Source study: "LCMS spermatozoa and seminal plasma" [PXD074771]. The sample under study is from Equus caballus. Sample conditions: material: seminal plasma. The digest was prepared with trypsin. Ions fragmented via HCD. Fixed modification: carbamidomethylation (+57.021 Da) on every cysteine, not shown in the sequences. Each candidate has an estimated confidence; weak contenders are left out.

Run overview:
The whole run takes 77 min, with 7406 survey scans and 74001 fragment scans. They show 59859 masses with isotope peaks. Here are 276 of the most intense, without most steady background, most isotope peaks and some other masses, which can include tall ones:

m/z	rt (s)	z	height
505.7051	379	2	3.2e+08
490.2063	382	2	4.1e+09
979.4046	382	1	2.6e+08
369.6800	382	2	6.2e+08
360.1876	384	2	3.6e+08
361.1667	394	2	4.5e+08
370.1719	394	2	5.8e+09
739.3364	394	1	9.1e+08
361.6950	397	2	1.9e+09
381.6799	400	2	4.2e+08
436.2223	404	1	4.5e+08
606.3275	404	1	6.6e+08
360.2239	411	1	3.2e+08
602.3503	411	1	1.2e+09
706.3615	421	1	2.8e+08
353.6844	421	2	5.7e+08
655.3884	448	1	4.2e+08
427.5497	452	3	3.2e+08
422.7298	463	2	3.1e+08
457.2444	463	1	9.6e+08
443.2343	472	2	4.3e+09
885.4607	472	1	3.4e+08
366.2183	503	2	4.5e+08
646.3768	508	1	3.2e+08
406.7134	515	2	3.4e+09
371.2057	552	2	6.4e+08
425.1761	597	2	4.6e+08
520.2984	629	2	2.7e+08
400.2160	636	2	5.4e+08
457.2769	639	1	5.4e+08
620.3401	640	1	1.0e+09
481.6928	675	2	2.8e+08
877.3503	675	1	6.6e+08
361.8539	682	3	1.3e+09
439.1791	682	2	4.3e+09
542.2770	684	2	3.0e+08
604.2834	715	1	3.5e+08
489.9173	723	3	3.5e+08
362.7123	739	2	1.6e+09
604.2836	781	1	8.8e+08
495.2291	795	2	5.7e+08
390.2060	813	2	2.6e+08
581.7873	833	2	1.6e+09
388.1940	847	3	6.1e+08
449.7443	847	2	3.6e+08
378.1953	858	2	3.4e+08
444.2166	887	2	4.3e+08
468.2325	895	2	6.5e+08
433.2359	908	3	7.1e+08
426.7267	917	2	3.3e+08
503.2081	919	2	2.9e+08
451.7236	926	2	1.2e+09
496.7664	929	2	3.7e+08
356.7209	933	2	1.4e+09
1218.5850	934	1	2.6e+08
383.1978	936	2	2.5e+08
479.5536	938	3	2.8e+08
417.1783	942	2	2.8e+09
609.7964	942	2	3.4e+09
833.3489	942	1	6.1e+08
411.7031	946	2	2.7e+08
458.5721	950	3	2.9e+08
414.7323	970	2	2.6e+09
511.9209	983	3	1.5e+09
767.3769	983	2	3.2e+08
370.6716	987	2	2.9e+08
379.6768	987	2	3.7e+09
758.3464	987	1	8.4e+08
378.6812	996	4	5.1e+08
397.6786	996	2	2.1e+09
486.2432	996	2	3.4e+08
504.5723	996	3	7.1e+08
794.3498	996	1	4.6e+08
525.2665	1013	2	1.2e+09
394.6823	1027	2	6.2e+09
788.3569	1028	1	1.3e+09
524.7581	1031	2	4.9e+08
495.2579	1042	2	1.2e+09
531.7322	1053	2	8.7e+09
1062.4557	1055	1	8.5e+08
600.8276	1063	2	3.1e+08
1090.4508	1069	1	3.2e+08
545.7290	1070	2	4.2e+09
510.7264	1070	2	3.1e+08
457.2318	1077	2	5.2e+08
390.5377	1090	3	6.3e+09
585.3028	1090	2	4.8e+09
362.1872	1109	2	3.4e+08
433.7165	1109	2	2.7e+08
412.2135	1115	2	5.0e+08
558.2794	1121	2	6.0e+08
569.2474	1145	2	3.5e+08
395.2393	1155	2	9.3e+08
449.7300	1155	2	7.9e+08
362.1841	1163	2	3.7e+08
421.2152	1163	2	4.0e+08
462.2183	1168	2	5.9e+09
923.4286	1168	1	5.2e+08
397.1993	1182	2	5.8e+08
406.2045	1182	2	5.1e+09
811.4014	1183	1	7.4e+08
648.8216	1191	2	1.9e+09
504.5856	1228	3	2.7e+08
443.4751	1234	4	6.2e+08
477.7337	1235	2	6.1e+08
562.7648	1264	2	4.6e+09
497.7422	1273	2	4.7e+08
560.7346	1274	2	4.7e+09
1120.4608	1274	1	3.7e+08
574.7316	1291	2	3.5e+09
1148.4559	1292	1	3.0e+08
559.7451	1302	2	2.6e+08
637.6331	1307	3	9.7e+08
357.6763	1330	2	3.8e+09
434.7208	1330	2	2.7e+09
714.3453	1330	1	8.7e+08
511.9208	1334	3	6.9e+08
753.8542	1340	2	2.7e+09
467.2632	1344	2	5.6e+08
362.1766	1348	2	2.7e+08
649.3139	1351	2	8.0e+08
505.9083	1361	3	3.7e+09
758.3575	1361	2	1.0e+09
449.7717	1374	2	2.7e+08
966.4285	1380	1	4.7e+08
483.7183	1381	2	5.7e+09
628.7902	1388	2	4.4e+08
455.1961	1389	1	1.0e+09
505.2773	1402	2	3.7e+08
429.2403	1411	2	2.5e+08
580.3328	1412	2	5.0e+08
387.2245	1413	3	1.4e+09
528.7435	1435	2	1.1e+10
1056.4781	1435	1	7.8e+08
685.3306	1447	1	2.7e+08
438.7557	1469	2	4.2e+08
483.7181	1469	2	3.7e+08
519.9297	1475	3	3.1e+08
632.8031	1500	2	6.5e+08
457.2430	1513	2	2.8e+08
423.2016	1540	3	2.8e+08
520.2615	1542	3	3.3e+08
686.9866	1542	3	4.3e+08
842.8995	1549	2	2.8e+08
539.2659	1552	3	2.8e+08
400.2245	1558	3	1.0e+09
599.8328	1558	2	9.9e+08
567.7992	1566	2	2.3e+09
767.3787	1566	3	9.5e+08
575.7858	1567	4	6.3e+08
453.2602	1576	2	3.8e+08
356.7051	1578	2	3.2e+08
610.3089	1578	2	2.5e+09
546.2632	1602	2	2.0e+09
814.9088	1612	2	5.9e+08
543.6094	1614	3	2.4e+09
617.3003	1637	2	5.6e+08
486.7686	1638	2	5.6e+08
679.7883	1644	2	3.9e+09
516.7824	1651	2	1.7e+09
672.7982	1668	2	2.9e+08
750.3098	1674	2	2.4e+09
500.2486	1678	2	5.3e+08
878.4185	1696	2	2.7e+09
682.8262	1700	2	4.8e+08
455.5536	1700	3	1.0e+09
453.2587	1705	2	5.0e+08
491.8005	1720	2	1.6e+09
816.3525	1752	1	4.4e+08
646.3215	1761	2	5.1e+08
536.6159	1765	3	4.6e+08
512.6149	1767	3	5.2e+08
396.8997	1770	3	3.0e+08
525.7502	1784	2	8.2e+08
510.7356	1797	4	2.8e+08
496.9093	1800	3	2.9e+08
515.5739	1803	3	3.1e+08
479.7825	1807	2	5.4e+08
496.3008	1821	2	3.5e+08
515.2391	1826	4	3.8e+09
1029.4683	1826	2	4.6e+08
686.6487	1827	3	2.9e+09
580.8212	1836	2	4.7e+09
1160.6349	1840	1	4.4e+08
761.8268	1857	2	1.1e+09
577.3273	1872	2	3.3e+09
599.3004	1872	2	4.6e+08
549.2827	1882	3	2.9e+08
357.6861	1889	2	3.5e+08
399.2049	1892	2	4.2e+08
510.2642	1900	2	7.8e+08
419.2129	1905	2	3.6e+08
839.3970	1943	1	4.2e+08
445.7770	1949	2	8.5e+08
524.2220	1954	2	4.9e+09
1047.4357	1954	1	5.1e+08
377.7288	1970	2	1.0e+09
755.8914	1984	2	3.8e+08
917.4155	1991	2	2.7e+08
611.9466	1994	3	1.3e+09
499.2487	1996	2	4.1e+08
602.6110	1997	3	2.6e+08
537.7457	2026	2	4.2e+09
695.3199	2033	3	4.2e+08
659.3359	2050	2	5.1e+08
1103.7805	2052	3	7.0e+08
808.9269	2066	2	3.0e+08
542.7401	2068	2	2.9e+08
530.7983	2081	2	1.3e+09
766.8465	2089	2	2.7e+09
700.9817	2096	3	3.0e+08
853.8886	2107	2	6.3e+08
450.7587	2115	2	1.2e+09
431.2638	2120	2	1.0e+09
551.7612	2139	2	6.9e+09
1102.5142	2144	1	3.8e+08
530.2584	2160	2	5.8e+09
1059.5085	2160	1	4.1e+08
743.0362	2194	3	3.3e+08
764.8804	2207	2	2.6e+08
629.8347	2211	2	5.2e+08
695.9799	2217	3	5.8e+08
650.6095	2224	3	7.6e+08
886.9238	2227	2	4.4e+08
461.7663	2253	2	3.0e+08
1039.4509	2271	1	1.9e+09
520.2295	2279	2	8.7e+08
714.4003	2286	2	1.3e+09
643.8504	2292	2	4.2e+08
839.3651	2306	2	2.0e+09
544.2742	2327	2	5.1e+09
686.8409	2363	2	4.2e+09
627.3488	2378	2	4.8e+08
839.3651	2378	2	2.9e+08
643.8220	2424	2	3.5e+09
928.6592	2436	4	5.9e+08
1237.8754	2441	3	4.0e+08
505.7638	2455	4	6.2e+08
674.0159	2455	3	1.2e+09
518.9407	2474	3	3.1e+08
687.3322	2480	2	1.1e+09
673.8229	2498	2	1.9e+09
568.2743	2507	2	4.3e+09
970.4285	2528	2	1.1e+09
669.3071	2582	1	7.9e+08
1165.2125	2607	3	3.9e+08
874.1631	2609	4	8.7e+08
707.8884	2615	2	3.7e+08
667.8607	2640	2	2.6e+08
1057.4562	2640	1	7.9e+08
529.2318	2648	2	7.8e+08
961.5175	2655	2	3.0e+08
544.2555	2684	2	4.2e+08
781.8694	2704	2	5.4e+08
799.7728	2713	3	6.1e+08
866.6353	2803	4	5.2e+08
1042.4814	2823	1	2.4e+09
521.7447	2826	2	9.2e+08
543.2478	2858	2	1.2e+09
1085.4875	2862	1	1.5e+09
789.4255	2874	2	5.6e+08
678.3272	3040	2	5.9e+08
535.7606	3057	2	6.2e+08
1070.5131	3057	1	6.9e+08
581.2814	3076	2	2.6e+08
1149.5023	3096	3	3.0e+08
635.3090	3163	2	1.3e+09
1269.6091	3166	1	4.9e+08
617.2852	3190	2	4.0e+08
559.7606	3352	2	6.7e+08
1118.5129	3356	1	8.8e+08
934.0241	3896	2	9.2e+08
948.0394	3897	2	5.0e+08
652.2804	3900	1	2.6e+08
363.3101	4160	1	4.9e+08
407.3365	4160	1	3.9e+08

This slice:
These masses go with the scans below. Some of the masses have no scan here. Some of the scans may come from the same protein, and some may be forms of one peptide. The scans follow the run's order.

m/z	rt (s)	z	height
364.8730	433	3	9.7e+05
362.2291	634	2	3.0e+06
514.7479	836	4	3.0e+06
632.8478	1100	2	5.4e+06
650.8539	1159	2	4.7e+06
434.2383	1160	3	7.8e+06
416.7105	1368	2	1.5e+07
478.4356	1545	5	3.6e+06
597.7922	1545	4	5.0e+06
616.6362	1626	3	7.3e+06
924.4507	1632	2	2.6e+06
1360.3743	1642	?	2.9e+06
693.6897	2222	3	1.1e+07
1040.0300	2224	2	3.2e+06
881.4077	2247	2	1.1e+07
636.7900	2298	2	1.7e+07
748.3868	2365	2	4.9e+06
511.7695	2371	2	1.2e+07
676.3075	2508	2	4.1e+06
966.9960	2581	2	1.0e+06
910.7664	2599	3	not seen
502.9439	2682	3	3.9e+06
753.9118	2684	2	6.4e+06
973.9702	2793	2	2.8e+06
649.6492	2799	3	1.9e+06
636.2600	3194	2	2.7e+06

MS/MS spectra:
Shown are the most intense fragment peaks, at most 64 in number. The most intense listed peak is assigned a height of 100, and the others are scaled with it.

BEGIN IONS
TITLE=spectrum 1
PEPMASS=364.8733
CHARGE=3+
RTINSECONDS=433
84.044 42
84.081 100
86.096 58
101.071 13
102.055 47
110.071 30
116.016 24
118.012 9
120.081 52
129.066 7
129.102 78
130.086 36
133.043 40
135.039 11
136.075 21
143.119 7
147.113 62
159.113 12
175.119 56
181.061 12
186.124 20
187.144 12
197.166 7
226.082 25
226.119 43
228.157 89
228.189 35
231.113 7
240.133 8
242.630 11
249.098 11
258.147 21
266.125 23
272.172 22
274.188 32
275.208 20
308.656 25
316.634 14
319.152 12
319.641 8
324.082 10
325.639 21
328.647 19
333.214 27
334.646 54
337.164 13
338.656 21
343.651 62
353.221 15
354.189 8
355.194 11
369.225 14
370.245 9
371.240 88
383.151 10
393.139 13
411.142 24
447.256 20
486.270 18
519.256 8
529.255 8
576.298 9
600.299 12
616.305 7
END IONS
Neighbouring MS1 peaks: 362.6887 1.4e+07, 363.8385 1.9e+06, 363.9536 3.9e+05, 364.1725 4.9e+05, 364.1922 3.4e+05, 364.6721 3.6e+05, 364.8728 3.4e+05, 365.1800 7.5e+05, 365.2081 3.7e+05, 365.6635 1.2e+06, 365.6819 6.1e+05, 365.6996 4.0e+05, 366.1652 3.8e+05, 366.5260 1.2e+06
Proposed sequence: KIQFEGDKK
Reliability: firm
Source protein: 6-phosphogluconate dehydrogenase, decarboxylating (PGD, A0A9L0TPP8)
Fragment matches: imm(E-H2O) at 84.044, imm(K-NH3) at 84.081, imm(L/I) at 86.096, imm(Q) at 101.071, imm(E) at 102.055, imm(F) at 120.081, y1-H2O at 129.102, y1-NH3 at 130.086, y1 at 147.113, y2 at 275.208, b3-NH3 at 353.221, b3 at 370.245, y4 at 447.256, y5 at 576.298

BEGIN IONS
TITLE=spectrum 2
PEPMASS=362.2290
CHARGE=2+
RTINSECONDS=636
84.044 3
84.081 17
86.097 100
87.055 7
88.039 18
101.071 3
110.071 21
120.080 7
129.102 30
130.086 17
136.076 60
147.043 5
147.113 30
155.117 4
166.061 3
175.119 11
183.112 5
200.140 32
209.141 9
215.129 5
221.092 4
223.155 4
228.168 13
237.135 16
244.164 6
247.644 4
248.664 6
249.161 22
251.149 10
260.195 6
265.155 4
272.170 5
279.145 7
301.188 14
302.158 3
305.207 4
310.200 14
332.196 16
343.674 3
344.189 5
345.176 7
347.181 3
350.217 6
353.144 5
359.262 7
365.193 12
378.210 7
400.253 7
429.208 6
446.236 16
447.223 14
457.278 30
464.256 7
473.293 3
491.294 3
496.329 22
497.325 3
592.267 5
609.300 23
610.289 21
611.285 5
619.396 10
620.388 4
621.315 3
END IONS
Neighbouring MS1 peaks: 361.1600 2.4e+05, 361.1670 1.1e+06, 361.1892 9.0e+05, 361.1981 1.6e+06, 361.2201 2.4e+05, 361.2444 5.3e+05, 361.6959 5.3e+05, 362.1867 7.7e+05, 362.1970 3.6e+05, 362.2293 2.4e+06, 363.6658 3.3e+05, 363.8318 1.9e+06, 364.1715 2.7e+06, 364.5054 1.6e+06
Proposed sequence: HLVGGIK
Reliability: speculative
Runners-up: GIGHVIK (speculative)
Different peptides fit this precursor.
Source protein: Tetratricopeptide repeat domain 39D (TTC39D, F6WXM7), if the peptide is right
Fragment matches for the first candidate: imm(K-NH3) at 84.081, imm(L/I) at 86.097, imm(H) at 110.071, y1-H2O at 129.102, y1-NH3 at 130.086, y1 at 147.113, a2 at 223.155, b2 at 251.149, y2 at 260.195, b3 at 350.217, b5 at 464.256

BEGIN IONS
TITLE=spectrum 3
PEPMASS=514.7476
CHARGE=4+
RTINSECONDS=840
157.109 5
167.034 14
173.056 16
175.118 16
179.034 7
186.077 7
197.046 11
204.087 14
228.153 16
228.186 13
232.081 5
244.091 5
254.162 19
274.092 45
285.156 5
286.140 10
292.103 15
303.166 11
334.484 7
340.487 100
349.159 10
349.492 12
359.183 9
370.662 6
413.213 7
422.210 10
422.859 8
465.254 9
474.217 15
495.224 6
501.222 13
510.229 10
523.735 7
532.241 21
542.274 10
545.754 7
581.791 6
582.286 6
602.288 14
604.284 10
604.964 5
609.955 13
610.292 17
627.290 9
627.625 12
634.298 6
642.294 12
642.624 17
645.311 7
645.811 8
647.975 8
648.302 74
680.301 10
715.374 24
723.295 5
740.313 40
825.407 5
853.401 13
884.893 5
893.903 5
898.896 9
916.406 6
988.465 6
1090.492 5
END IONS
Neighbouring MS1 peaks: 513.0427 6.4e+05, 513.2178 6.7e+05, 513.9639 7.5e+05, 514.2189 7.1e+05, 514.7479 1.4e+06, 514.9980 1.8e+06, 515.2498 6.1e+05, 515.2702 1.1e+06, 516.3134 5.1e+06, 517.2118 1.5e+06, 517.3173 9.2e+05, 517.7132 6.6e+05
Proposed sequence: no peptide assigned

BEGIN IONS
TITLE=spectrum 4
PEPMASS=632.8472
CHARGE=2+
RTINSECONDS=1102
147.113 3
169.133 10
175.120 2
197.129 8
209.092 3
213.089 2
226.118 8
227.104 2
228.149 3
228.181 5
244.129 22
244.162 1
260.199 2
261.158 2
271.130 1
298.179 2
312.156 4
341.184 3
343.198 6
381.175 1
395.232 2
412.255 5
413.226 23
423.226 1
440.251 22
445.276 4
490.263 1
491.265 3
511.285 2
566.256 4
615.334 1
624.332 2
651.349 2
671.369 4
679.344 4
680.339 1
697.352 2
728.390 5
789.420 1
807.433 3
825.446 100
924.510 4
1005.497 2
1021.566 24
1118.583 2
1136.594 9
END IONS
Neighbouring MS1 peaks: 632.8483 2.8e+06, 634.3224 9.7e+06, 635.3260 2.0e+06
Proposed sequence: KDPVPGPEGQLK
Reliability: firm
Source protein: Nucleobindin-1 (NUCB1, A0A3Q2KN19)
Fragment matches: y1 at 147.113, int(PV-CO) at 169.133, int(PV) at 197.129, int(DP) at 213.089, b2-H2O at 226.118, b2-NH3 at 227.104, b2 at 244.129, y2 at 260.199, int(DPV) at 312.156, b3 at 341.184, int(PGPE) at 381.175, a4 at 412.255, y8++ at 413.226, b4-NH3 at 423.226, b4 at 440.251, y4 at 445.276, y10++ at 511.285, int(PGPEGQ) at 566.256, precursor-NH3++ at 624.332, y6 at 671.369, y7 at 728.390, y8-H2O at 807.433, y8 at 825.446, y9 at 924.510, b10 at 1005.497, y10 at 1021.566, b11 at 1118.583, y11 at 1136.594

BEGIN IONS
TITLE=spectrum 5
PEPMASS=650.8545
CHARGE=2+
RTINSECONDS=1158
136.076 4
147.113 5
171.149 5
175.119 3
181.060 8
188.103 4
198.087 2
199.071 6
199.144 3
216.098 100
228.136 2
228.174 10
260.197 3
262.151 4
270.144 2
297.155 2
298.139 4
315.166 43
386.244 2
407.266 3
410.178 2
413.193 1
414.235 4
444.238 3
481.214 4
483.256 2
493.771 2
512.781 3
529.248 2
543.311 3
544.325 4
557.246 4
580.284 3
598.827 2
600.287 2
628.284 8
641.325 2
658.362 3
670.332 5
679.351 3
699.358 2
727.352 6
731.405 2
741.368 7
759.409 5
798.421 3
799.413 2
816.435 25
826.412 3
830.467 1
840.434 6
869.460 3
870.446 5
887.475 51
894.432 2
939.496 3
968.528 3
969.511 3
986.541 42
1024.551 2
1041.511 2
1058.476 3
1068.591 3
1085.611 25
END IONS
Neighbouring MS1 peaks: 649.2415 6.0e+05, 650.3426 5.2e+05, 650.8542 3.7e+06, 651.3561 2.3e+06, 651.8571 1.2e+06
Proposed sequence: SQVVAGTNHFIK
Reliability: firm
Source protein: Cystatin domain-containing protein (A0A9L0TL07)
Fragment matches: y1 at 147.113, int(VV-CO) at 171.149, a2 at 188.103, b2-H2O at 198.087, b2-NH3 at 199.071, int(VV) at 199.144, b2 at 216.098, int(QV) at 228.136, y2 at 260.197, b3-H2O at 297.155, b3-NH3 at 298.139, b3 at 315.166, y3 at 407.266, int(GTNH) at 410.178, b4 at 414.235, y8++ at 444.238, y9++ at 493.771, y10++ at 543.311, y4 at 544.325, y11-NH3++ at 598.827, y5 at 658.362, y6 at 759.409, y7-H2O at 798.421, y7-NH3 at 799.413, y7 at 816.435, y8-H2O at 869.460, y8-NH3 at 870.446, y8 at 887.475, b9 at 894.432, y9-H2O at 968.528, y9-NH3 at 969.511, y9 at 986.541, b10 at 1041.511, y10-NH3 at 1068.591, y10 at 1085.611

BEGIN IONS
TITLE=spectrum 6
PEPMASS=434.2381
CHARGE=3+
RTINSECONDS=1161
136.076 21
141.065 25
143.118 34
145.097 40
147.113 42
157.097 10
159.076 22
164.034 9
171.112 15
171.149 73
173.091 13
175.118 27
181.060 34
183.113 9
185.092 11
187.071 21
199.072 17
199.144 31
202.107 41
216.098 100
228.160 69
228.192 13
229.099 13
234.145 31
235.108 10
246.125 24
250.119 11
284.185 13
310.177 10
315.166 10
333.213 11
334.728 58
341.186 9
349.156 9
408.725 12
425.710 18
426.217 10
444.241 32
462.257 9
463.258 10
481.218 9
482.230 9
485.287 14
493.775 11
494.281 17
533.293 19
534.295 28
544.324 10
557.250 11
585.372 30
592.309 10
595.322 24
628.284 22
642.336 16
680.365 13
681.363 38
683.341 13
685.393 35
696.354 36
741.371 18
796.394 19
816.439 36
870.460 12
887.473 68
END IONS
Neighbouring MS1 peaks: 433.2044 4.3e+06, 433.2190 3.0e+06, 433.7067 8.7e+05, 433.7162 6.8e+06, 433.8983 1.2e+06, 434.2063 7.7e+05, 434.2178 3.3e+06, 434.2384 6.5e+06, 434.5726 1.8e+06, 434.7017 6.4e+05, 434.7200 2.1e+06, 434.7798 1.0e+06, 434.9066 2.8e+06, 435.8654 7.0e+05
Same neutral mass as scan 5, at another charge and at about the same time. Recurring here: scan 5's b2, b3, y1, y4, y7, y8, y8++ and y9++.
Proposed sequence: SQVVAGTNHFIK
Reliability: firm
Source protein: Cystatin domain-containing protein (A0A9L0TL07)
Fragment matches: y1 at 147.113, b2-NH3 at 199.072, b2 at 216.098, b3 at 315.166, y7++ at 408.725, y8++ at 444.241, y9++ at 493.775, y4 at 544.324, y7 at 816.439, y8 at 887.473
Probable second peptide in the scan: ADFAEVSK, 2+, precursor 433.72. Ions: b2 at 187.071, y2 at 234.145, y3 at 333.213, y4 at 462.257, y5 at 533.293, y6 at 680.365

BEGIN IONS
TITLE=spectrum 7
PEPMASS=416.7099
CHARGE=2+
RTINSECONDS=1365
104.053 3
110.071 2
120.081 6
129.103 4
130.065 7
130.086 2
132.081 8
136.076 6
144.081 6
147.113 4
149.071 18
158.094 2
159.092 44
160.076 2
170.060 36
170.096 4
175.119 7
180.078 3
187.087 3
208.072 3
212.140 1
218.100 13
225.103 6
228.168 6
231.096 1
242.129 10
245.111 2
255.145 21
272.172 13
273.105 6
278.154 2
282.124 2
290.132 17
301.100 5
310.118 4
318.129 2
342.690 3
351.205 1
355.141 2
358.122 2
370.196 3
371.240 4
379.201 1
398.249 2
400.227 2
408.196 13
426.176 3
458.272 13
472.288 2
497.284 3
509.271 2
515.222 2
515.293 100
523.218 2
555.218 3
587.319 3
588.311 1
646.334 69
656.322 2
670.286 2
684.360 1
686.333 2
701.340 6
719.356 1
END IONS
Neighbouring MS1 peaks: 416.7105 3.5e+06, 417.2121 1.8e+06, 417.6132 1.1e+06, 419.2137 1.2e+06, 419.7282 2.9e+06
Proposed sequence: WMGSVPR
Reliability: firm
Source protein: FAM3 metabolism regulating signaling molecule D (FAM3D, A0A3Q2HVV7)
Fragment matches: imm(M) at 104.053, y1-NH3 at 158.094, imm(W) at 159.092, y1 at 175.119, y2-NH3 at 255.145, y2 at 272.172, a2 at 290.132, b2 at 318.129, y3 at 371.240, precursor-NH3++ at 408.196, y4 at 458.272, y5-H2O at 497.284, y5 at 515.293, y6 at 646.334

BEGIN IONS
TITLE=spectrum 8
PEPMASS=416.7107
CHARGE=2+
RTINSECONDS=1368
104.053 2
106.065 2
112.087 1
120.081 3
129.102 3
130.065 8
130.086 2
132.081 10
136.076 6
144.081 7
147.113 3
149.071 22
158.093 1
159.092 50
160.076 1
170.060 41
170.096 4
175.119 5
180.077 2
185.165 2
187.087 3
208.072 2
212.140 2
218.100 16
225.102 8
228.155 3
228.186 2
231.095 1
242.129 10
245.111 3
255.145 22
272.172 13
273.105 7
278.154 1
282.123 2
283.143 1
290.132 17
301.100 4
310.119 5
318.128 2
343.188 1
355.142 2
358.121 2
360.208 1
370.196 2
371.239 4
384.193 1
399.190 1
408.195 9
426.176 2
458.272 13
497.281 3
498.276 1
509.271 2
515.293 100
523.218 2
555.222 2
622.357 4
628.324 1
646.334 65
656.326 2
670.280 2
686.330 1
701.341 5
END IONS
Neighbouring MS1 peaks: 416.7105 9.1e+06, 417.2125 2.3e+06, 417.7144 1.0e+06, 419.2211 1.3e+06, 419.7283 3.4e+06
Same precursor as scan 7 and at about the same time. Shared peaks include scan 7's b2, y1, y2, y3, y4, y5 and y6.
Proposed sequence: WMGSVPR
Reliability: firm
Source protein: FAM3 metabolism regulating signaling molecule D (FAM3D, A0A3Q2HVV7)
Fragment matches: imm(M) at 104.053, imm(R-NH3) at 112.087, y1-NH3 at 158.093, imm(W) at 159.092, y1 at 175.119, y2-NH3 at 255.145, y2 at 272.172, a2 at 290.132, b2 at 318.128, y3 at 371.239, precursor-NH3++ at 408.195, y4 at 458.272, y5-H2O at 497.281, y5 at 515.293, y6-H2O at 628.324, y6 at 646.334

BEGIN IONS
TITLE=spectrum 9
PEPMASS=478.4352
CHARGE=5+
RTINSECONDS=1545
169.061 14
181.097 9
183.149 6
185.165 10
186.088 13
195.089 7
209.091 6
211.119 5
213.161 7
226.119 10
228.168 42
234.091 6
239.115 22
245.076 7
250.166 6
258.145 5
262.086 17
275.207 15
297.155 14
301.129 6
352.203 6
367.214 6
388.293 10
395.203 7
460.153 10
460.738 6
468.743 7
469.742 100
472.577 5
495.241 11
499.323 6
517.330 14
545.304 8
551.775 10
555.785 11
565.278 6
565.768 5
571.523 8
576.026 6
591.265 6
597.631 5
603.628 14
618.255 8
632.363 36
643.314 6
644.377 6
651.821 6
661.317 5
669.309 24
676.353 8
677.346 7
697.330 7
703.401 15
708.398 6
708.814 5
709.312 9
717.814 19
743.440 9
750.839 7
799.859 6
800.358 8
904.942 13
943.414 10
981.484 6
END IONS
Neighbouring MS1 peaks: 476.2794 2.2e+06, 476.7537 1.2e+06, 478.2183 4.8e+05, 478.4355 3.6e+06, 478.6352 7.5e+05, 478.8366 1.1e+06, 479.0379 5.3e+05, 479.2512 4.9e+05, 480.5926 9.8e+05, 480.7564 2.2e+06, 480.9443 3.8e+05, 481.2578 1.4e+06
Proposed sequence: ANGVTHPIDYHTTDYADEIKK
Reliability: firm
Source protein: Synaptic vesicle membrane protein VAT-1 homolog (VAT1, F6XC16)
Fragment matches: b2-NH3 at 169.061, b2 at 186.088, y4-H2O++ at 250.166, int(GVT) at 258.145, y2 at 275.207, y6++ at 352.203, y3 at 388.293, y10+++ at 395.203, y12+++ at 495.241, y4-H2O at 499.323, y4 at 517.330, y15+++ at 603.628, y5 at 632.363, y11-H2O++ at 651.821, b7 at 677.346, y6 at 703.401, y15++ at 904.942, y8 at 981.484

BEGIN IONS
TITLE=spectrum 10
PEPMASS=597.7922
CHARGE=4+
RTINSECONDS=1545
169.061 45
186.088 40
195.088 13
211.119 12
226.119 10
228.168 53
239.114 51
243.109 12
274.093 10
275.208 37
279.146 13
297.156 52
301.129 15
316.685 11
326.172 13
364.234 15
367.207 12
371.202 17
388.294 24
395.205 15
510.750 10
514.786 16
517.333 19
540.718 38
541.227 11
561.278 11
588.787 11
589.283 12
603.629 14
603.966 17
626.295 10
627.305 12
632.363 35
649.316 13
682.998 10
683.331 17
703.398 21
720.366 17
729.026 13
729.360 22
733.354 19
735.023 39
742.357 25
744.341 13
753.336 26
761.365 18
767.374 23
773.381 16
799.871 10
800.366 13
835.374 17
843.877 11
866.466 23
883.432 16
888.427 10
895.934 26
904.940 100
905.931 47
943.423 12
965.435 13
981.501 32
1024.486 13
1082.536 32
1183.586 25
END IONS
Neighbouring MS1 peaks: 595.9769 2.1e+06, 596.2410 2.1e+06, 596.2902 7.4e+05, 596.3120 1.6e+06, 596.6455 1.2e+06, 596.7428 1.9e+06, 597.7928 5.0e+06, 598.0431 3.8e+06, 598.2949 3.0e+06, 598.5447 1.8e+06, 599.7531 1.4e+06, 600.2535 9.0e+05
Same neutral mass as scan 9, in a different charge state and at about the same time. Shared peaks include that scan's b2, y2, y3, y4, y5, y6, y15++ and y15+++.
Proposed sequence: ANGVTHPIDYHTTDYADEIKK
Reliability: firm
Source protein: Synaptic vesicle membrane protein VAT-1 homolog (VAT1, F6XC16)
Fragment matches: b2-NH3 at 169.061, b2 at 186.088, int(TH-CO) at 211.119, int(TH) at 239.114, b3 at 243.109, y2 at 275.208, int(YH) at 301.129, y5++ at 316.685, int(PID) at 326.172, y3 at 388.294, int(GVTH) at 395.205, y4 at 517.333, y15+++ at 603.629, y15+++ 13C at 603.966, int(PIDYH) at 626.295, y5 at 632.363, y16+++ at 649.316, y17+++ at 682.998, y17+++ 13C at 683.331, y6 at 703.398, y12-H2O++ at 733.354, y19+++ at 735.023, y12++ at 742.357, b14-NH3++ at 753.336, y13++ at 799.871, y13++ 13C at 800.366, y7 at 866.466, b9-NH3 at 888.427, y15-H2O++ at 895.934, y15++ at 904.940, y9 at 1082.536, y10 at 1183.586

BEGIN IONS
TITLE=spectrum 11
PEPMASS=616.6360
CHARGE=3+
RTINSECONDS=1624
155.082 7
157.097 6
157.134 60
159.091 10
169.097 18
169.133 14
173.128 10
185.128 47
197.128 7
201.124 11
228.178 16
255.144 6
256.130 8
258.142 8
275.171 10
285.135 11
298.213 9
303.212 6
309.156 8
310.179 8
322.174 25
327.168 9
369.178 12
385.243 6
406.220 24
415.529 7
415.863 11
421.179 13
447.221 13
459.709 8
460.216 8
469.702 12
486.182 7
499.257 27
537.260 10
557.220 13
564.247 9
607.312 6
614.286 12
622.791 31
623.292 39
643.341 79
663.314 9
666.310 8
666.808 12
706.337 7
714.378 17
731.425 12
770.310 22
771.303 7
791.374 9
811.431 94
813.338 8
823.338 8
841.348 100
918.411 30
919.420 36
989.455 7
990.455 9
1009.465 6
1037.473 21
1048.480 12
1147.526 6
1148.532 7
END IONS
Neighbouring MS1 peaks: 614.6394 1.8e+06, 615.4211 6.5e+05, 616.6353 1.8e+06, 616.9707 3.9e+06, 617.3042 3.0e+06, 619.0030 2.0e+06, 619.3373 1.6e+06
Proposed sequence: FHPDTGDAPVPAPVGDQK
Reliability: firm
Source protein: Nucleobindin-1 (NUCB1, A0A3Q2KN19)
Fragment matches: int(VG) at 157.097, int(AP) at 169.097, int(PV-CO) at 169.133, int(PV) at 197.128, y2-NH3 at 258.142, y2 at 275.171, b2 at 285.135, y6++ at 322.174, int(PVGD) at 369.178, y8++ at 406.220, b8++ at 421.179, y4 at 447.221, b9++ at 469.702, int(PDTGD) at 486.182, int(PDTGDA) at 557.220, y6 at 643.341, y7 at 714.378, b7 at 770.310, y8 at 811.431, b8-H2O at 823.338, b8 at 841.348, b10 at 1037.473

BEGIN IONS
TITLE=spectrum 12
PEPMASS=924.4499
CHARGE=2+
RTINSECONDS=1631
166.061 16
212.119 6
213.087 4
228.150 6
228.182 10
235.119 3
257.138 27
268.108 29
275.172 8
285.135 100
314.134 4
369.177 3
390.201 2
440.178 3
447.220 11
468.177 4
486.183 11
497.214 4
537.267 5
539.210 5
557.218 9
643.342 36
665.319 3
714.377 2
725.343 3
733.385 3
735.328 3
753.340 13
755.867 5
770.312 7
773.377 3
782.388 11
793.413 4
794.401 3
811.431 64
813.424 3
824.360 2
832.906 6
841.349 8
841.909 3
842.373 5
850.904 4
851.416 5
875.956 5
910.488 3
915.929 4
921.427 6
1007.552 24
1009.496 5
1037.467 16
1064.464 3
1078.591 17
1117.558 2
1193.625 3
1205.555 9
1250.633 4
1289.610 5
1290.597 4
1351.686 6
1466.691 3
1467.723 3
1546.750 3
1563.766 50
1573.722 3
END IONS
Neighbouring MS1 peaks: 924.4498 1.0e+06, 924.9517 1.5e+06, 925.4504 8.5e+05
Same neutral mass as scan 11, at another charge and at about the same time. Shared peaks include that scan's b7, b8, b10, y2, y4, y6, y7 and y8.
Proposed sequence: FHPDTGDAPVPAPVGDQK
Reliability: firm
Source protein: Nucleobindin-1 (NUCB1, A0A3Q2KN19)
Fragment matches: int(PD) at 213.087, int(HP) at 235.119, a2 at 257.138, y2 at 275.172, b2 at 285.135, int(PDT) at 314.134, int(PVGD) at 369.177, y3 at 390.201, y4 at 447.220, int(PDTGD) at 486.183, b4 at 497.214, int(PAPVGD) at 537.267, int(PDTGDA) at 557.218, y6 at 643.342, y7 at 714.377, y15-NH3++ at 725.343, b7 at 770.312, y16-H2O++ at 773.377, y16++ at 782.388, y8-H2O at 793.413, y8-NH3 at 794.401, y8 at 811.431, b8 at 841.349, y17-H2O++ at 841.909, precursor-NH3++ at 915.929, y10 at 1007.552, b10 at 1037.467, y11 at 1078.591, y12 at 1193.625, b12 at 1205.555, y13 at 1250.633, y14 at 1351.686, y16-NH3 at 1546.750, y16 at 1563.766, b16 at 1573.722

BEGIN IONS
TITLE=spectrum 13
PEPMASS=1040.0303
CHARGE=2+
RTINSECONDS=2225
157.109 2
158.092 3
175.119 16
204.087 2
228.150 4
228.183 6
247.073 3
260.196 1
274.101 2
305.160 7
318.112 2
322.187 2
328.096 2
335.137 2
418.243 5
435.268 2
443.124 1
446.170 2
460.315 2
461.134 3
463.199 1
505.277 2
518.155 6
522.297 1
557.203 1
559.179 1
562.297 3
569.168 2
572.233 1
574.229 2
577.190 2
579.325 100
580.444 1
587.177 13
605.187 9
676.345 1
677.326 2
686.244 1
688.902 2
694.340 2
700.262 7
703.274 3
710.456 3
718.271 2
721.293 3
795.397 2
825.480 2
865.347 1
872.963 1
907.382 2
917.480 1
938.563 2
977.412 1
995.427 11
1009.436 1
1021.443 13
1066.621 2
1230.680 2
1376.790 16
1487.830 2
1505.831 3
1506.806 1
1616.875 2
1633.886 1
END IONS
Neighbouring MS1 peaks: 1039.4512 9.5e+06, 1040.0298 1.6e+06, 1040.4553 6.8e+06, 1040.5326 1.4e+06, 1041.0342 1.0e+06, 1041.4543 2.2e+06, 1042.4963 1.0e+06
Proposed sequence: MDAQQEPNVQLDHLSLLK
Reliability: firm
Source protein: Nucleobindin-1 (NUCB1, A0A3Q2KN19)
Fragment matches: b2 at 247.073, y2 at 260.196, b3 at 318.112, b4 at 446.170, y4 at 460.315, b5-NH3 at 557.203, b5 at 574.229, b6-NH3 at 686.244, y12++ at 688.902, b6 at 703.274, y6 at 710.456, y7 at 825.480, y15-NH3++ at 872.963, y8 at 938.563, b9-H2O at 995.427, y9 at 1066.621, y12 at 1376.790, y13-H2O at 1487.830, y13 at 1505.831, y14-NH3 at 1616.875, y14 at 1633.886

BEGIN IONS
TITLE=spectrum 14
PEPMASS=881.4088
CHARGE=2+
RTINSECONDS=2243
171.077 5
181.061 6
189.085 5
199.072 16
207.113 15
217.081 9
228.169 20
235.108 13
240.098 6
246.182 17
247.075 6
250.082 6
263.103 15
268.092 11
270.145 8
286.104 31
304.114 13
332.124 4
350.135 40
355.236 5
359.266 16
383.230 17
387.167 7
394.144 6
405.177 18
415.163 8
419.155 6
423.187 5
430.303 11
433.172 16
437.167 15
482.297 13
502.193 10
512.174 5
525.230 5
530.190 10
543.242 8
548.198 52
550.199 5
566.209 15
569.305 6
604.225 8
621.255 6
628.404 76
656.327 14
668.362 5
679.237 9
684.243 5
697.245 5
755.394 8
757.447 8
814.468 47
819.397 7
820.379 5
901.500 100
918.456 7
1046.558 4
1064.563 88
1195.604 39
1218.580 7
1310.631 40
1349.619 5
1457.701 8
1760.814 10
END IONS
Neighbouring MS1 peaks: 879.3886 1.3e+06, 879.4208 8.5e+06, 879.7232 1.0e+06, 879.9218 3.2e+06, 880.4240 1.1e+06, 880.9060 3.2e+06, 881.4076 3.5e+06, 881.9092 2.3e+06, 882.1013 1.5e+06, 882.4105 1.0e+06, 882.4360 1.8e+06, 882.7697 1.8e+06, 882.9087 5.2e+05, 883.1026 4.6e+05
Proposed sequence: ESSFDMYSGEPTALVK at M+1
Reliability: firm
Source protein: FAM3 metabolism regulating signaling molecule D (FAM3D, A0A3Q2HVV7)
Fragment matches: a2 at 189.085, b2-H2O at 199.072, int(SF-CO) at 207.113, b2 at 217.081, y2-H2O at 228.169, int(SF) at 235.108, y2 at 246.182, int(DM) at 247.075, int(FD) at 263.103, int(PTA) at 270.145, b3-H2O at 286.104, b3 at 304.114, int(SFD-H2O) at 332.124, int(SFD) at 350.135, y3 at 359.266, int(PTAL) at 383.230, int(FDM) at 394.144, y4 at 430.303, b4-H2O at 433.172, int(SSFD) at 437.167, int(PTALV) at 482.297, b5-H2O at 548.198, b5 at 566.209, y6 at 628.404, b6-H2O at 679.237, b6 at 697.245, y7 at 757.447, y8 at 814.468, y9 at 901.500, y10-H2O at 1046.558, y10 at 1064.563, y11 at 1195.604, y12 at 1310.631, y13 at 1457.701, precursor at 1760.814

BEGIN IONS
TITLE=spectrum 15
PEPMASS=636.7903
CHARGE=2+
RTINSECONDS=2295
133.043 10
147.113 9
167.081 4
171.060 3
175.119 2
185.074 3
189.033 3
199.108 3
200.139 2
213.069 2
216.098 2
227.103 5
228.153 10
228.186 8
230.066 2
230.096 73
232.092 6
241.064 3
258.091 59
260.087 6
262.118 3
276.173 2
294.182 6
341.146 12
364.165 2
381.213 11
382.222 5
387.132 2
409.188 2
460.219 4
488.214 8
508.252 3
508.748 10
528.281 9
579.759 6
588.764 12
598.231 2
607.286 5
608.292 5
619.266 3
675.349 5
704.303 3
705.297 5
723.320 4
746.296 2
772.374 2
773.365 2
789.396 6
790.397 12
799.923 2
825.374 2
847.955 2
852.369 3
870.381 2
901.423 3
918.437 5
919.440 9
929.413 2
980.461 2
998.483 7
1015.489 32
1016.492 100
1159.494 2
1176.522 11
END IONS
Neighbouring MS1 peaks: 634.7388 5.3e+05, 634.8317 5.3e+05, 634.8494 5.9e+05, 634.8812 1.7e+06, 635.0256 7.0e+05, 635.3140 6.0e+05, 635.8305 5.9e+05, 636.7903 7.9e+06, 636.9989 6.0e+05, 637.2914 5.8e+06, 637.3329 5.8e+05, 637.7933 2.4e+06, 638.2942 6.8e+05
Proposed sequence: PCPENFFSFK
Reliability: firm
Source protein: FAM3 metabolism regulating signaling molecule D (FAM3D, A0A3Q2HVV7)
Fragment matches: imm(C(cam)) at 133.043, y1 at 147.113, int(PE-CO) at 199.108, int(PE) at 227.103, a2 at 230.096, b2 at 258.091, int(NF) at 262.118, y2-H2O at 276.173, y2 at 294.182, int(PEN) at 341.146, y3 at 381.213, int(CPE) at 387.132, int(NFF) at 409.188, int(PENF) at 488.214, y8++ at 508.252, y4 at 528.281, b5 at 598.231, y5 at 675.349, y6-NH3 at 772.374, y6 at 789.396, y7 at 918.437, y8 at 1015.489

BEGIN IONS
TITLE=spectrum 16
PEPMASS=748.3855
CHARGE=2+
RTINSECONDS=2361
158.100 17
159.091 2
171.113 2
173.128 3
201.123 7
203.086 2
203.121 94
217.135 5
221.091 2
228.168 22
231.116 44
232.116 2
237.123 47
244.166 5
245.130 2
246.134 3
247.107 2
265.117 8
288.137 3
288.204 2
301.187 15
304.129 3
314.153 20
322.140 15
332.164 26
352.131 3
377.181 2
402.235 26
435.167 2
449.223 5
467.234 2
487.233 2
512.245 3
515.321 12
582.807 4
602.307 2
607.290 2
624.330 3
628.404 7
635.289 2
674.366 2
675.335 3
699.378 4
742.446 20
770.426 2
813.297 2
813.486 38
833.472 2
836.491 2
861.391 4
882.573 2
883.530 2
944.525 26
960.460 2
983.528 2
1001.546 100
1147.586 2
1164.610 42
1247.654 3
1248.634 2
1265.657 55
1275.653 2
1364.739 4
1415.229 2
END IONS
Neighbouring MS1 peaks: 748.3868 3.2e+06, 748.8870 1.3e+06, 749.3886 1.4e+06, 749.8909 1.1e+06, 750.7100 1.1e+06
Proposed sequence: MVTYGMANLLTGPK
Reliability: firm
Source protein: Synaptic vesicle membrane protein VAT-1 homolog (VAT1, F6XC16)
Fragment matches: int(VT-CO) at 173.128, int(VT) at 201.123, int(MA) at 203.086, a2 at 203.121, int(YG) at 221.091, b2 at 231.116, int(TY-CO) at 237.123, y2 at 244.166, int(TY-H2O) at 247.107, int(TY) at 265.117, y3 at 301.187, int(TYG-H2O) at 304.129, b3-H2O at 314.153, int(TYG) at 322.140, b3 at 332.164, int(YGM) at 352.131, y4 at 402.235, y5 at 515.321, y11++ at 582.807, y12-H2O++ at 624.330, y6 at 628.404, y7 at 742.446, y8 at 813.486, y9 at 944.525, y10-H2O at 983.528, y10 at 1001.546, y11-NH3 at 1147.586, y11 at 1164.610, y12-H2O at 1247.654, y12-NH3 at 1248.634, y12 at 1265.657

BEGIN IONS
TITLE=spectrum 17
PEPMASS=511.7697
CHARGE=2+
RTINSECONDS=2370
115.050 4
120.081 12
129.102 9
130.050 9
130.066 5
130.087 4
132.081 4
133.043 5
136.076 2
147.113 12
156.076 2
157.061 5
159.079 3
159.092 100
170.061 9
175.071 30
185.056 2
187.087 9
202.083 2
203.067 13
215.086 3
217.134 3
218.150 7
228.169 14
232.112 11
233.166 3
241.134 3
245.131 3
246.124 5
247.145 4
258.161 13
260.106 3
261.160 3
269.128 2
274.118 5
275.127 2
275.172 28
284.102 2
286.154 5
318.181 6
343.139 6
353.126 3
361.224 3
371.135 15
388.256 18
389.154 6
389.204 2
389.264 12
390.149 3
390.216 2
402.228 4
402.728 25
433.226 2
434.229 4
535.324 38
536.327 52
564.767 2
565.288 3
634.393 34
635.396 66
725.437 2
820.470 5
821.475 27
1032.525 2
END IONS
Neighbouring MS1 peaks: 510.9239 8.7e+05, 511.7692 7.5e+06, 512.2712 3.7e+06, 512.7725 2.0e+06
Proposed sequence: DSWVFLGAK
Reliability: firm
Source protein: FAM3 metabolism regulating signaling molecule D (FAM3D, A0A3Q2HVV7)
Fragment matches: imm(F) at 120.081, y1-H2O at 129.102, y1-NH3 at 130.087, y1 at 147.113, imm(W) at 159.092, a2 at 175.071, b2-H2O at 185.056, b2 at 203.067, y2 at 218.150, int(FL-CO) at 233.166, int(SW-CO) at 246.124, int(VF) at 247.145, int(WV-CO) at 258.161, int(FL) at 261.160, int(SW) at 274.118, y3 at 275.172, int(WV) at 286.154, int(FLG) at 318.181, b3-H2O at 371.135, y4 at 388.256, y7-NH3++ at 402.228, int(WVF) at 433.226, y5 at 535.324, y6 at 634.393, y7 at 820.470

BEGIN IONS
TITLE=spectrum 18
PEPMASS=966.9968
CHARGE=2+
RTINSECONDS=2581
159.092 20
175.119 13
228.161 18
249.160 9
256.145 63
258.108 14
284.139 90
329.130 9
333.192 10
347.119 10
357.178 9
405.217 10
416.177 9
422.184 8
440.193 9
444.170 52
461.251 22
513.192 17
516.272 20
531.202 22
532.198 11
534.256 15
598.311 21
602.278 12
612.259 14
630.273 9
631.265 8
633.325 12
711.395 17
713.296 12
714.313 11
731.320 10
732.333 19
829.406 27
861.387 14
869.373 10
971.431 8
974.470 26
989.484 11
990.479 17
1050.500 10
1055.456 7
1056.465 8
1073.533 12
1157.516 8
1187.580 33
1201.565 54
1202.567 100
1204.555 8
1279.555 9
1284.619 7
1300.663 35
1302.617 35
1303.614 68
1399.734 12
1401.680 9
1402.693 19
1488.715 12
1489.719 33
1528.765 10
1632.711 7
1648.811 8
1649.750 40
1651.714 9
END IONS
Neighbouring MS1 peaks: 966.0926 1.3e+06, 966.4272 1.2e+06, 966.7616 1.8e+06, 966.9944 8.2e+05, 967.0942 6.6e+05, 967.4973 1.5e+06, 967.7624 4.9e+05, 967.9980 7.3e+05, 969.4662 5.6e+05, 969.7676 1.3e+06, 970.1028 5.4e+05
Proposed sequence: YLQEVINVLETDGHFR
Reliability: firm
Source protein: Nucleobindin-1 (NUCB1, A0A3Q2KN19)
Fragment matches: y1 at 175.119, a2 at 249.160, b3 at 405.217, y4 at 516.272, b4 at 534.256, b5 at 633.325, y7 at 861.387, y8 at 974.470, y9 at 1073.533, y10 at 1187.580, y11 at 1300.663, y12 at 1399.734, y13 at 1528.765

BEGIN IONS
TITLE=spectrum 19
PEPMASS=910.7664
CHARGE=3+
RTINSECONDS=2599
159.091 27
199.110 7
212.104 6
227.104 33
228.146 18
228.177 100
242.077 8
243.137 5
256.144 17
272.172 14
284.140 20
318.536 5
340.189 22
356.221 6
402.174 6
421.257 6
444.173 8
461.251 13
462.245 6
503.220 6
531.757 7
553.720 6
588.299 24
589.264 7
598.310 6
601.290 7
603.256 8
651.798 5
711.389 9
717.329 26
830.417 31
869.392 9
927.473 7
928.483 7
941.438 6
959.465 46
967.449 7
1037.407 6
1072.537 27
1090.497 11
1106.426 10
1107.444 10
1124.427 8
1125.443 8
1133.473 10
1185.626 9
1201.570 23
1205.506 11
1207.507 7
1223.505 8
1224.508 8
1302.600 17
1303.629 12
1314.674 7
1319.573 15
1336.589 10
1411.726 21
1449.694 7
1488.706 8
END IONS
Proposed sequence: NDPNTNKYEGWPELLELEGCVPR
Reliability: good
Source protein: FAM3 metabolism regulating signaling molecule D (FAM3D, A0A3Q2HVV7)
Fragment matches: imm(W) at 159.091, y2 at 272.172, int(PEL) at 340.189, y5 at 588.299, y6 at 717.329, y7 at 830.417, y8-H2O at 941.438, y8 at 959.465, y9 at 1072.537, b10 at 1133.473, y10 at 1185.626, y11 at 1314.674, b11 at 1319.573, y12 at 1411.726

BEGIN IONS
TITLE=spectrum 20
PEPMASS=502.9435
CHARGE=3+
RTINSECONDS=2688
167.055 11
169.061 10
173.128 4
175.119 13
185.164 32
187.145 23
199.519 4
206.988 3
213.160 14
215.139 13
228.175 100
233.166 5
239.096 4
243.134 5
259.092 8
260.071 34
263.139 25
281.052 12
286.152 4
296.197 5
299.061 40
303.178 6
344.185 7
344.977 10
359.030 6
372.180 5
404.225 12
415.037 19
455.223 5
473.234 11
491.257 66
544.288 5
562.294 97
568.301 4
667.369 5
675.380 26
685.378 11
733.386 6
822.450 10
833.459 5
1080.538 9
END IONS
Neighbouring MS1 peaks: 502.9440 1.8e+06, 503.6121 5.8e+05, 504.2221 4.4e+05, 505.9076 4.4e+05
Proposed sequence: LVTLEEFLASTQR
Reliability: firm
Source protein: Nucleobindin-1 (NUCB1, A0A3Q2KN19)
Fragment matches: y1 at 175.119, a2 at 185.164, int(TL-CO) at 187.145, b2 at 213.160, int(TL) at 215.139, int(LE) at 243.134, int(EE) at 259.092, y2-NH3 at 286.152, b3-H2O at 296.197, y2 at 303.178, int(TLE) at 344.185, int(LEE) at 372.180, y3 at 404.225, y4 at 491.257, y5-H2O at 544.288, y5 at 562.294, b6-H2O at 667.369, y6 at 675.380, b6 at 685.378, y7 at 822.450, y9 at 1080.538

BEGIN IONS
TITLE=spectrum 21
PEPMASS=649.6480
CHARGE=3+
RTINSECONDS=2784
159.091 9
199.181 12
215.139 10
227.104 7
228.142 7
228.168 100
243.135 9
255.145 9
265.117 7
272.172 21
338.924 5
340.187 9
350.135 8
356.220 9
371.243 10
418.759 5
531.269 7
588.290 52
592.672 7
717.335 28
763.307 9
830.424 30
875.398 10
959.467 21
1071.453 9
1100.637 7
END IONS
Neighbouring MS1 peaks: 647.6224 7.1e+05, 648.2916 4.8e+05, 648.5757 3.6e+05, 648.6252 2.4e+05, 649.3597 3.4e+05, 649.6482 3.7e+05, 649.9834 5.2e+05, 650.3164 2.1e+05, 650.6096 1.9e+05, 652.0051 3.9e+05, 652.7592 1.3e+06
Relative to scan 19, the neutral mass is about 783.36 Da lighter. The peaks in common include scan 19's y2, y5, y6, y7 and y8.
Proposed sequence: YEGWPELLELEGCVPR
Reliability: firm
Source protein: FAM3 metabolism regulating signaling molecule D (FAM3D, A0A3Q2HVV7)
Fragment matches: imm(W) at 159.091, int(EL-CO) at 215.139, int(PE) at 227.104, int(EL) at 243.135, y2-NH3 at 255.145, a2 at 265.117, y2 at 272.172, int(PEL) at 340.187, b3 at 350.135, int(ELL) at 356.220, y3 at 371.243, y4 at 531.269, y5 at 588.290, y6 at 717.335, y7 at 830.424, b7 at 875.398, y8 at 959.467

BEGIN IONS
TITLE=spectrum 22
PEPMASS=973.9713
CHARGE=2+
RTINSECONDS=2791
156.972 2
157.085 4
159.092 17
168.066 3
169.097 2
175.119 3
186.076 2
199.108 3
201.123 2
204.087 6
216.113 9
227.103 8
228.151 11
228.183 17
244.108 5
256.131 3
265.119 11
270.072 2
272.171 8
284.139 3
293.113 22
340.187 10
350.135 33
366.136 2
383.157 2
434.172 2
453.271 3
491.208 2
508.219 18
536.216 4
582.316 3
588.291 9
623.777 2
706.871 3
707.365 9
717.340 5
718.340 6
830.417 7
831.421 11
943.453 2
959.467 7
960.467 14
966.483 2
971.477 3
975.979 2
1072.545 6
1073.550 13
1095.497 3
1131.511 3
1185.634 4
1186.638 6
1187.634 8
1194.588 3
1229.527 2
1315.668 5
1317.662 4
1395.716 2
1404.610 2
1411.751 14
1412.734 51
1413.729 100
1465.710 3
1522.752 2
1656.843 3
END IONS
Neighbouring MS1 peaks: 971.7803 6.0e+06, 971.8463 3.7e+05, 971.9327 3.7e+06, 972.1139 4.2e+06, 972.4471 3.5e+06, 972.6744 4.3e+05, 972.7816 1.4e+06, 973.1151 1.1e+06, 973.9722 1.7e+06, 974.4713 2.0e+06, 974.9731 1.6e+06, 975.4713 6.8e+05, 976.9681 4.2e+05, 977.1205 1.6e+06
The same neutral mass as scan 21, at another charge and at about the same time. Shared peaks include scan 21's b3, y2, y5, y6, y7 and y8.
Proposed sequence: YEGWPELLELEGCVPR
Reliability: firm
Source protein: FAM3 metabolism regulating signaling molecule D (FAM3D, A0A3Q2HVV7)
Fragment matches: imm(W) at 159.092, y1 at 175.119, a2 at 265.119, y2 at 272.171, b2 at 293.113, int(PEL) at 340.187, b3 at 350.135, int(PELL) at 453.271, a4 at 508.219, b4 at 536.216, int(PELLE) at 582.316, y5 at 588.291, y6 at 717.340, y7 at 830.417, y8 at 959.467, y9 at 1072.545, y10 at 1185.634, y12 at 1411.751

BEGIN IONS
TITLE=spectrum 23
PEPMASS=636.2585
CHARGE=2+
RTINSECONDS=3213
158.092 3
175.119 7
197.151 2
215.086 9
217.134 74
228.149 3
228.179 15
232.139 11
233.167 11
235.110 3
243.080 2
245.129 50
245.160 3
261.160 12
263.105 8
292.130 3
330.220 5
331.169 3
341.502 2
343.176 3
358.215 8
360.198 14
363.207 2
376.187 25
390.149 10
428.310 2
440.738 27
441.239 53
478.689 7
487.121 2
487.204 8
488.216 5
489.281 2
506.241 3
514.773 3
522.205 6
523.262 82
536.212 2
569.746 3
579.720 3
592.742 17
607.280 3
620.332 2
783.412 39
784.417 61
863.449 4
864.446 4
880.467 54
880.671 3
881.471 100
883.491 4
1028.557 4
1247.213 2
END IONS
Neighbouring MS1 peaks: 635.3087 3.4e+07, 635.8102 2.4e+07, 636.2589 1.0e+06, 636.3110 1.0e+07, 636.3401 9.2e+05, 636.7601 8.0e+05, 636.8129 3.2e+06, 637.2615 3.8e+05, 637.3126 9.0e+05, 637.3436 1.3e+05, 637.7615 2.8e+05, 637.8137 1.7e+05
Proposed sequence: no reliable match

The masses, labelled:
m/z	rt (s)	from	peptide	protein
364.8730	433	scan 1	KIQFEGDKK	PGD
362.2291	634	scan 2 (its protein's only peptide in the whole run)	HLVGGIK (only a guess)	TTC39D, if the peptide is right (rests on one peptide)
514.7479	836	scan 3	no label	-
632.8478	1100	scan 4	KDPVPGPEGQLK	NUCB1
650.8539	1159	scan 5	SQVVAGTNHFIK	Cystatin domain-containing protein (A0A9L0TL07)
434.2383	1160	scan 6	SQVVAGTNHFIK	Cystatin domain-containing protein (A0A9L0TL07)
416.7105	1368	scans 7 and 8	WMGSVPR	FAM3D
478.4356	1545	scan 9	ANGVTHPIDYHTTDYADEIKK	VAT1
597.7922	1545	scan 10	ANGVTHPIDYHTTDYADEIKK	VAT1
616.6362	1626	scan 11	FHPDTGDAPVPAPVGDQK	NUCB1
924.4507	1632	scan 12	FHPDTGDAPVPAPVGDQK	NUCB1
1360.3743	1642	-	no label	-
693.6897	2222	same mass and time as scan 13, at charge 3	MDAQQEPNVQLDHLSLLK	NUCB1
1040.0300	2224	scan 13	MDAQQEPNVQLDHLSLLK	NUCB1
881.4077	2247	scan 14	ESSFDMYSGEPTALVK at M+1	FAM3D
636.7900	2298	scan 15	PCPENFFSFK	FAM3D
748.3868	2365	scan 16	MVTYGMANLLTGPK	VAT1
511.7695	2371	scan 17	DSWVFLGAK	FAM3D
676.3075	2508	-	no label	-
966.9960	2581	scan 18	YLQEVINVLETDGHFR	NUCB1
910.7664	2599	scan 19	NDPNTNKYEGWPELLELEGCVPR	FAM3D
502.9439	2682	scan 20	LVTLEEFLASTQR	NUCB1
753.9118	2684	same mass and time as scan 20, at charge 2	LVTLEEFLASTQR	NUCB1
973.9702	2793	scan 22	YEGWPELLELEGCVPR	FAM3D
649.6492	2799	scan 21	YEGWPELLELEGCVPR	FAM3D
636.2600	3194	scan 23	no label	-

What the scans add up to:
- Scans 4, 11, 12, 13, 18 and 20: 5 peptides of Nucleobindin-1 (NUCB1, A0A3Q2KN19). These scans cover residues 71-86, 136-153, 328-340 and 424-453 of its 477 residues.
- Scans 7, 8, 14, 15, 17, 19, 21 and 22: 6 peptides of FAM3 metabolism regulating signaling molecule D (FAM3D, A0A3Q2HVV7). These scans cover residues 39-45, 59-68, 115-130, 176-184 and 198-220 of its 223 residues.
- Scans 9, 10 and 16: 2 peptides of Synaptic vesicle membrane protein VAT-1 homolog (VAT1, F6XC16). These scans cover residues 238-258 and 289-302 of its 422 residues.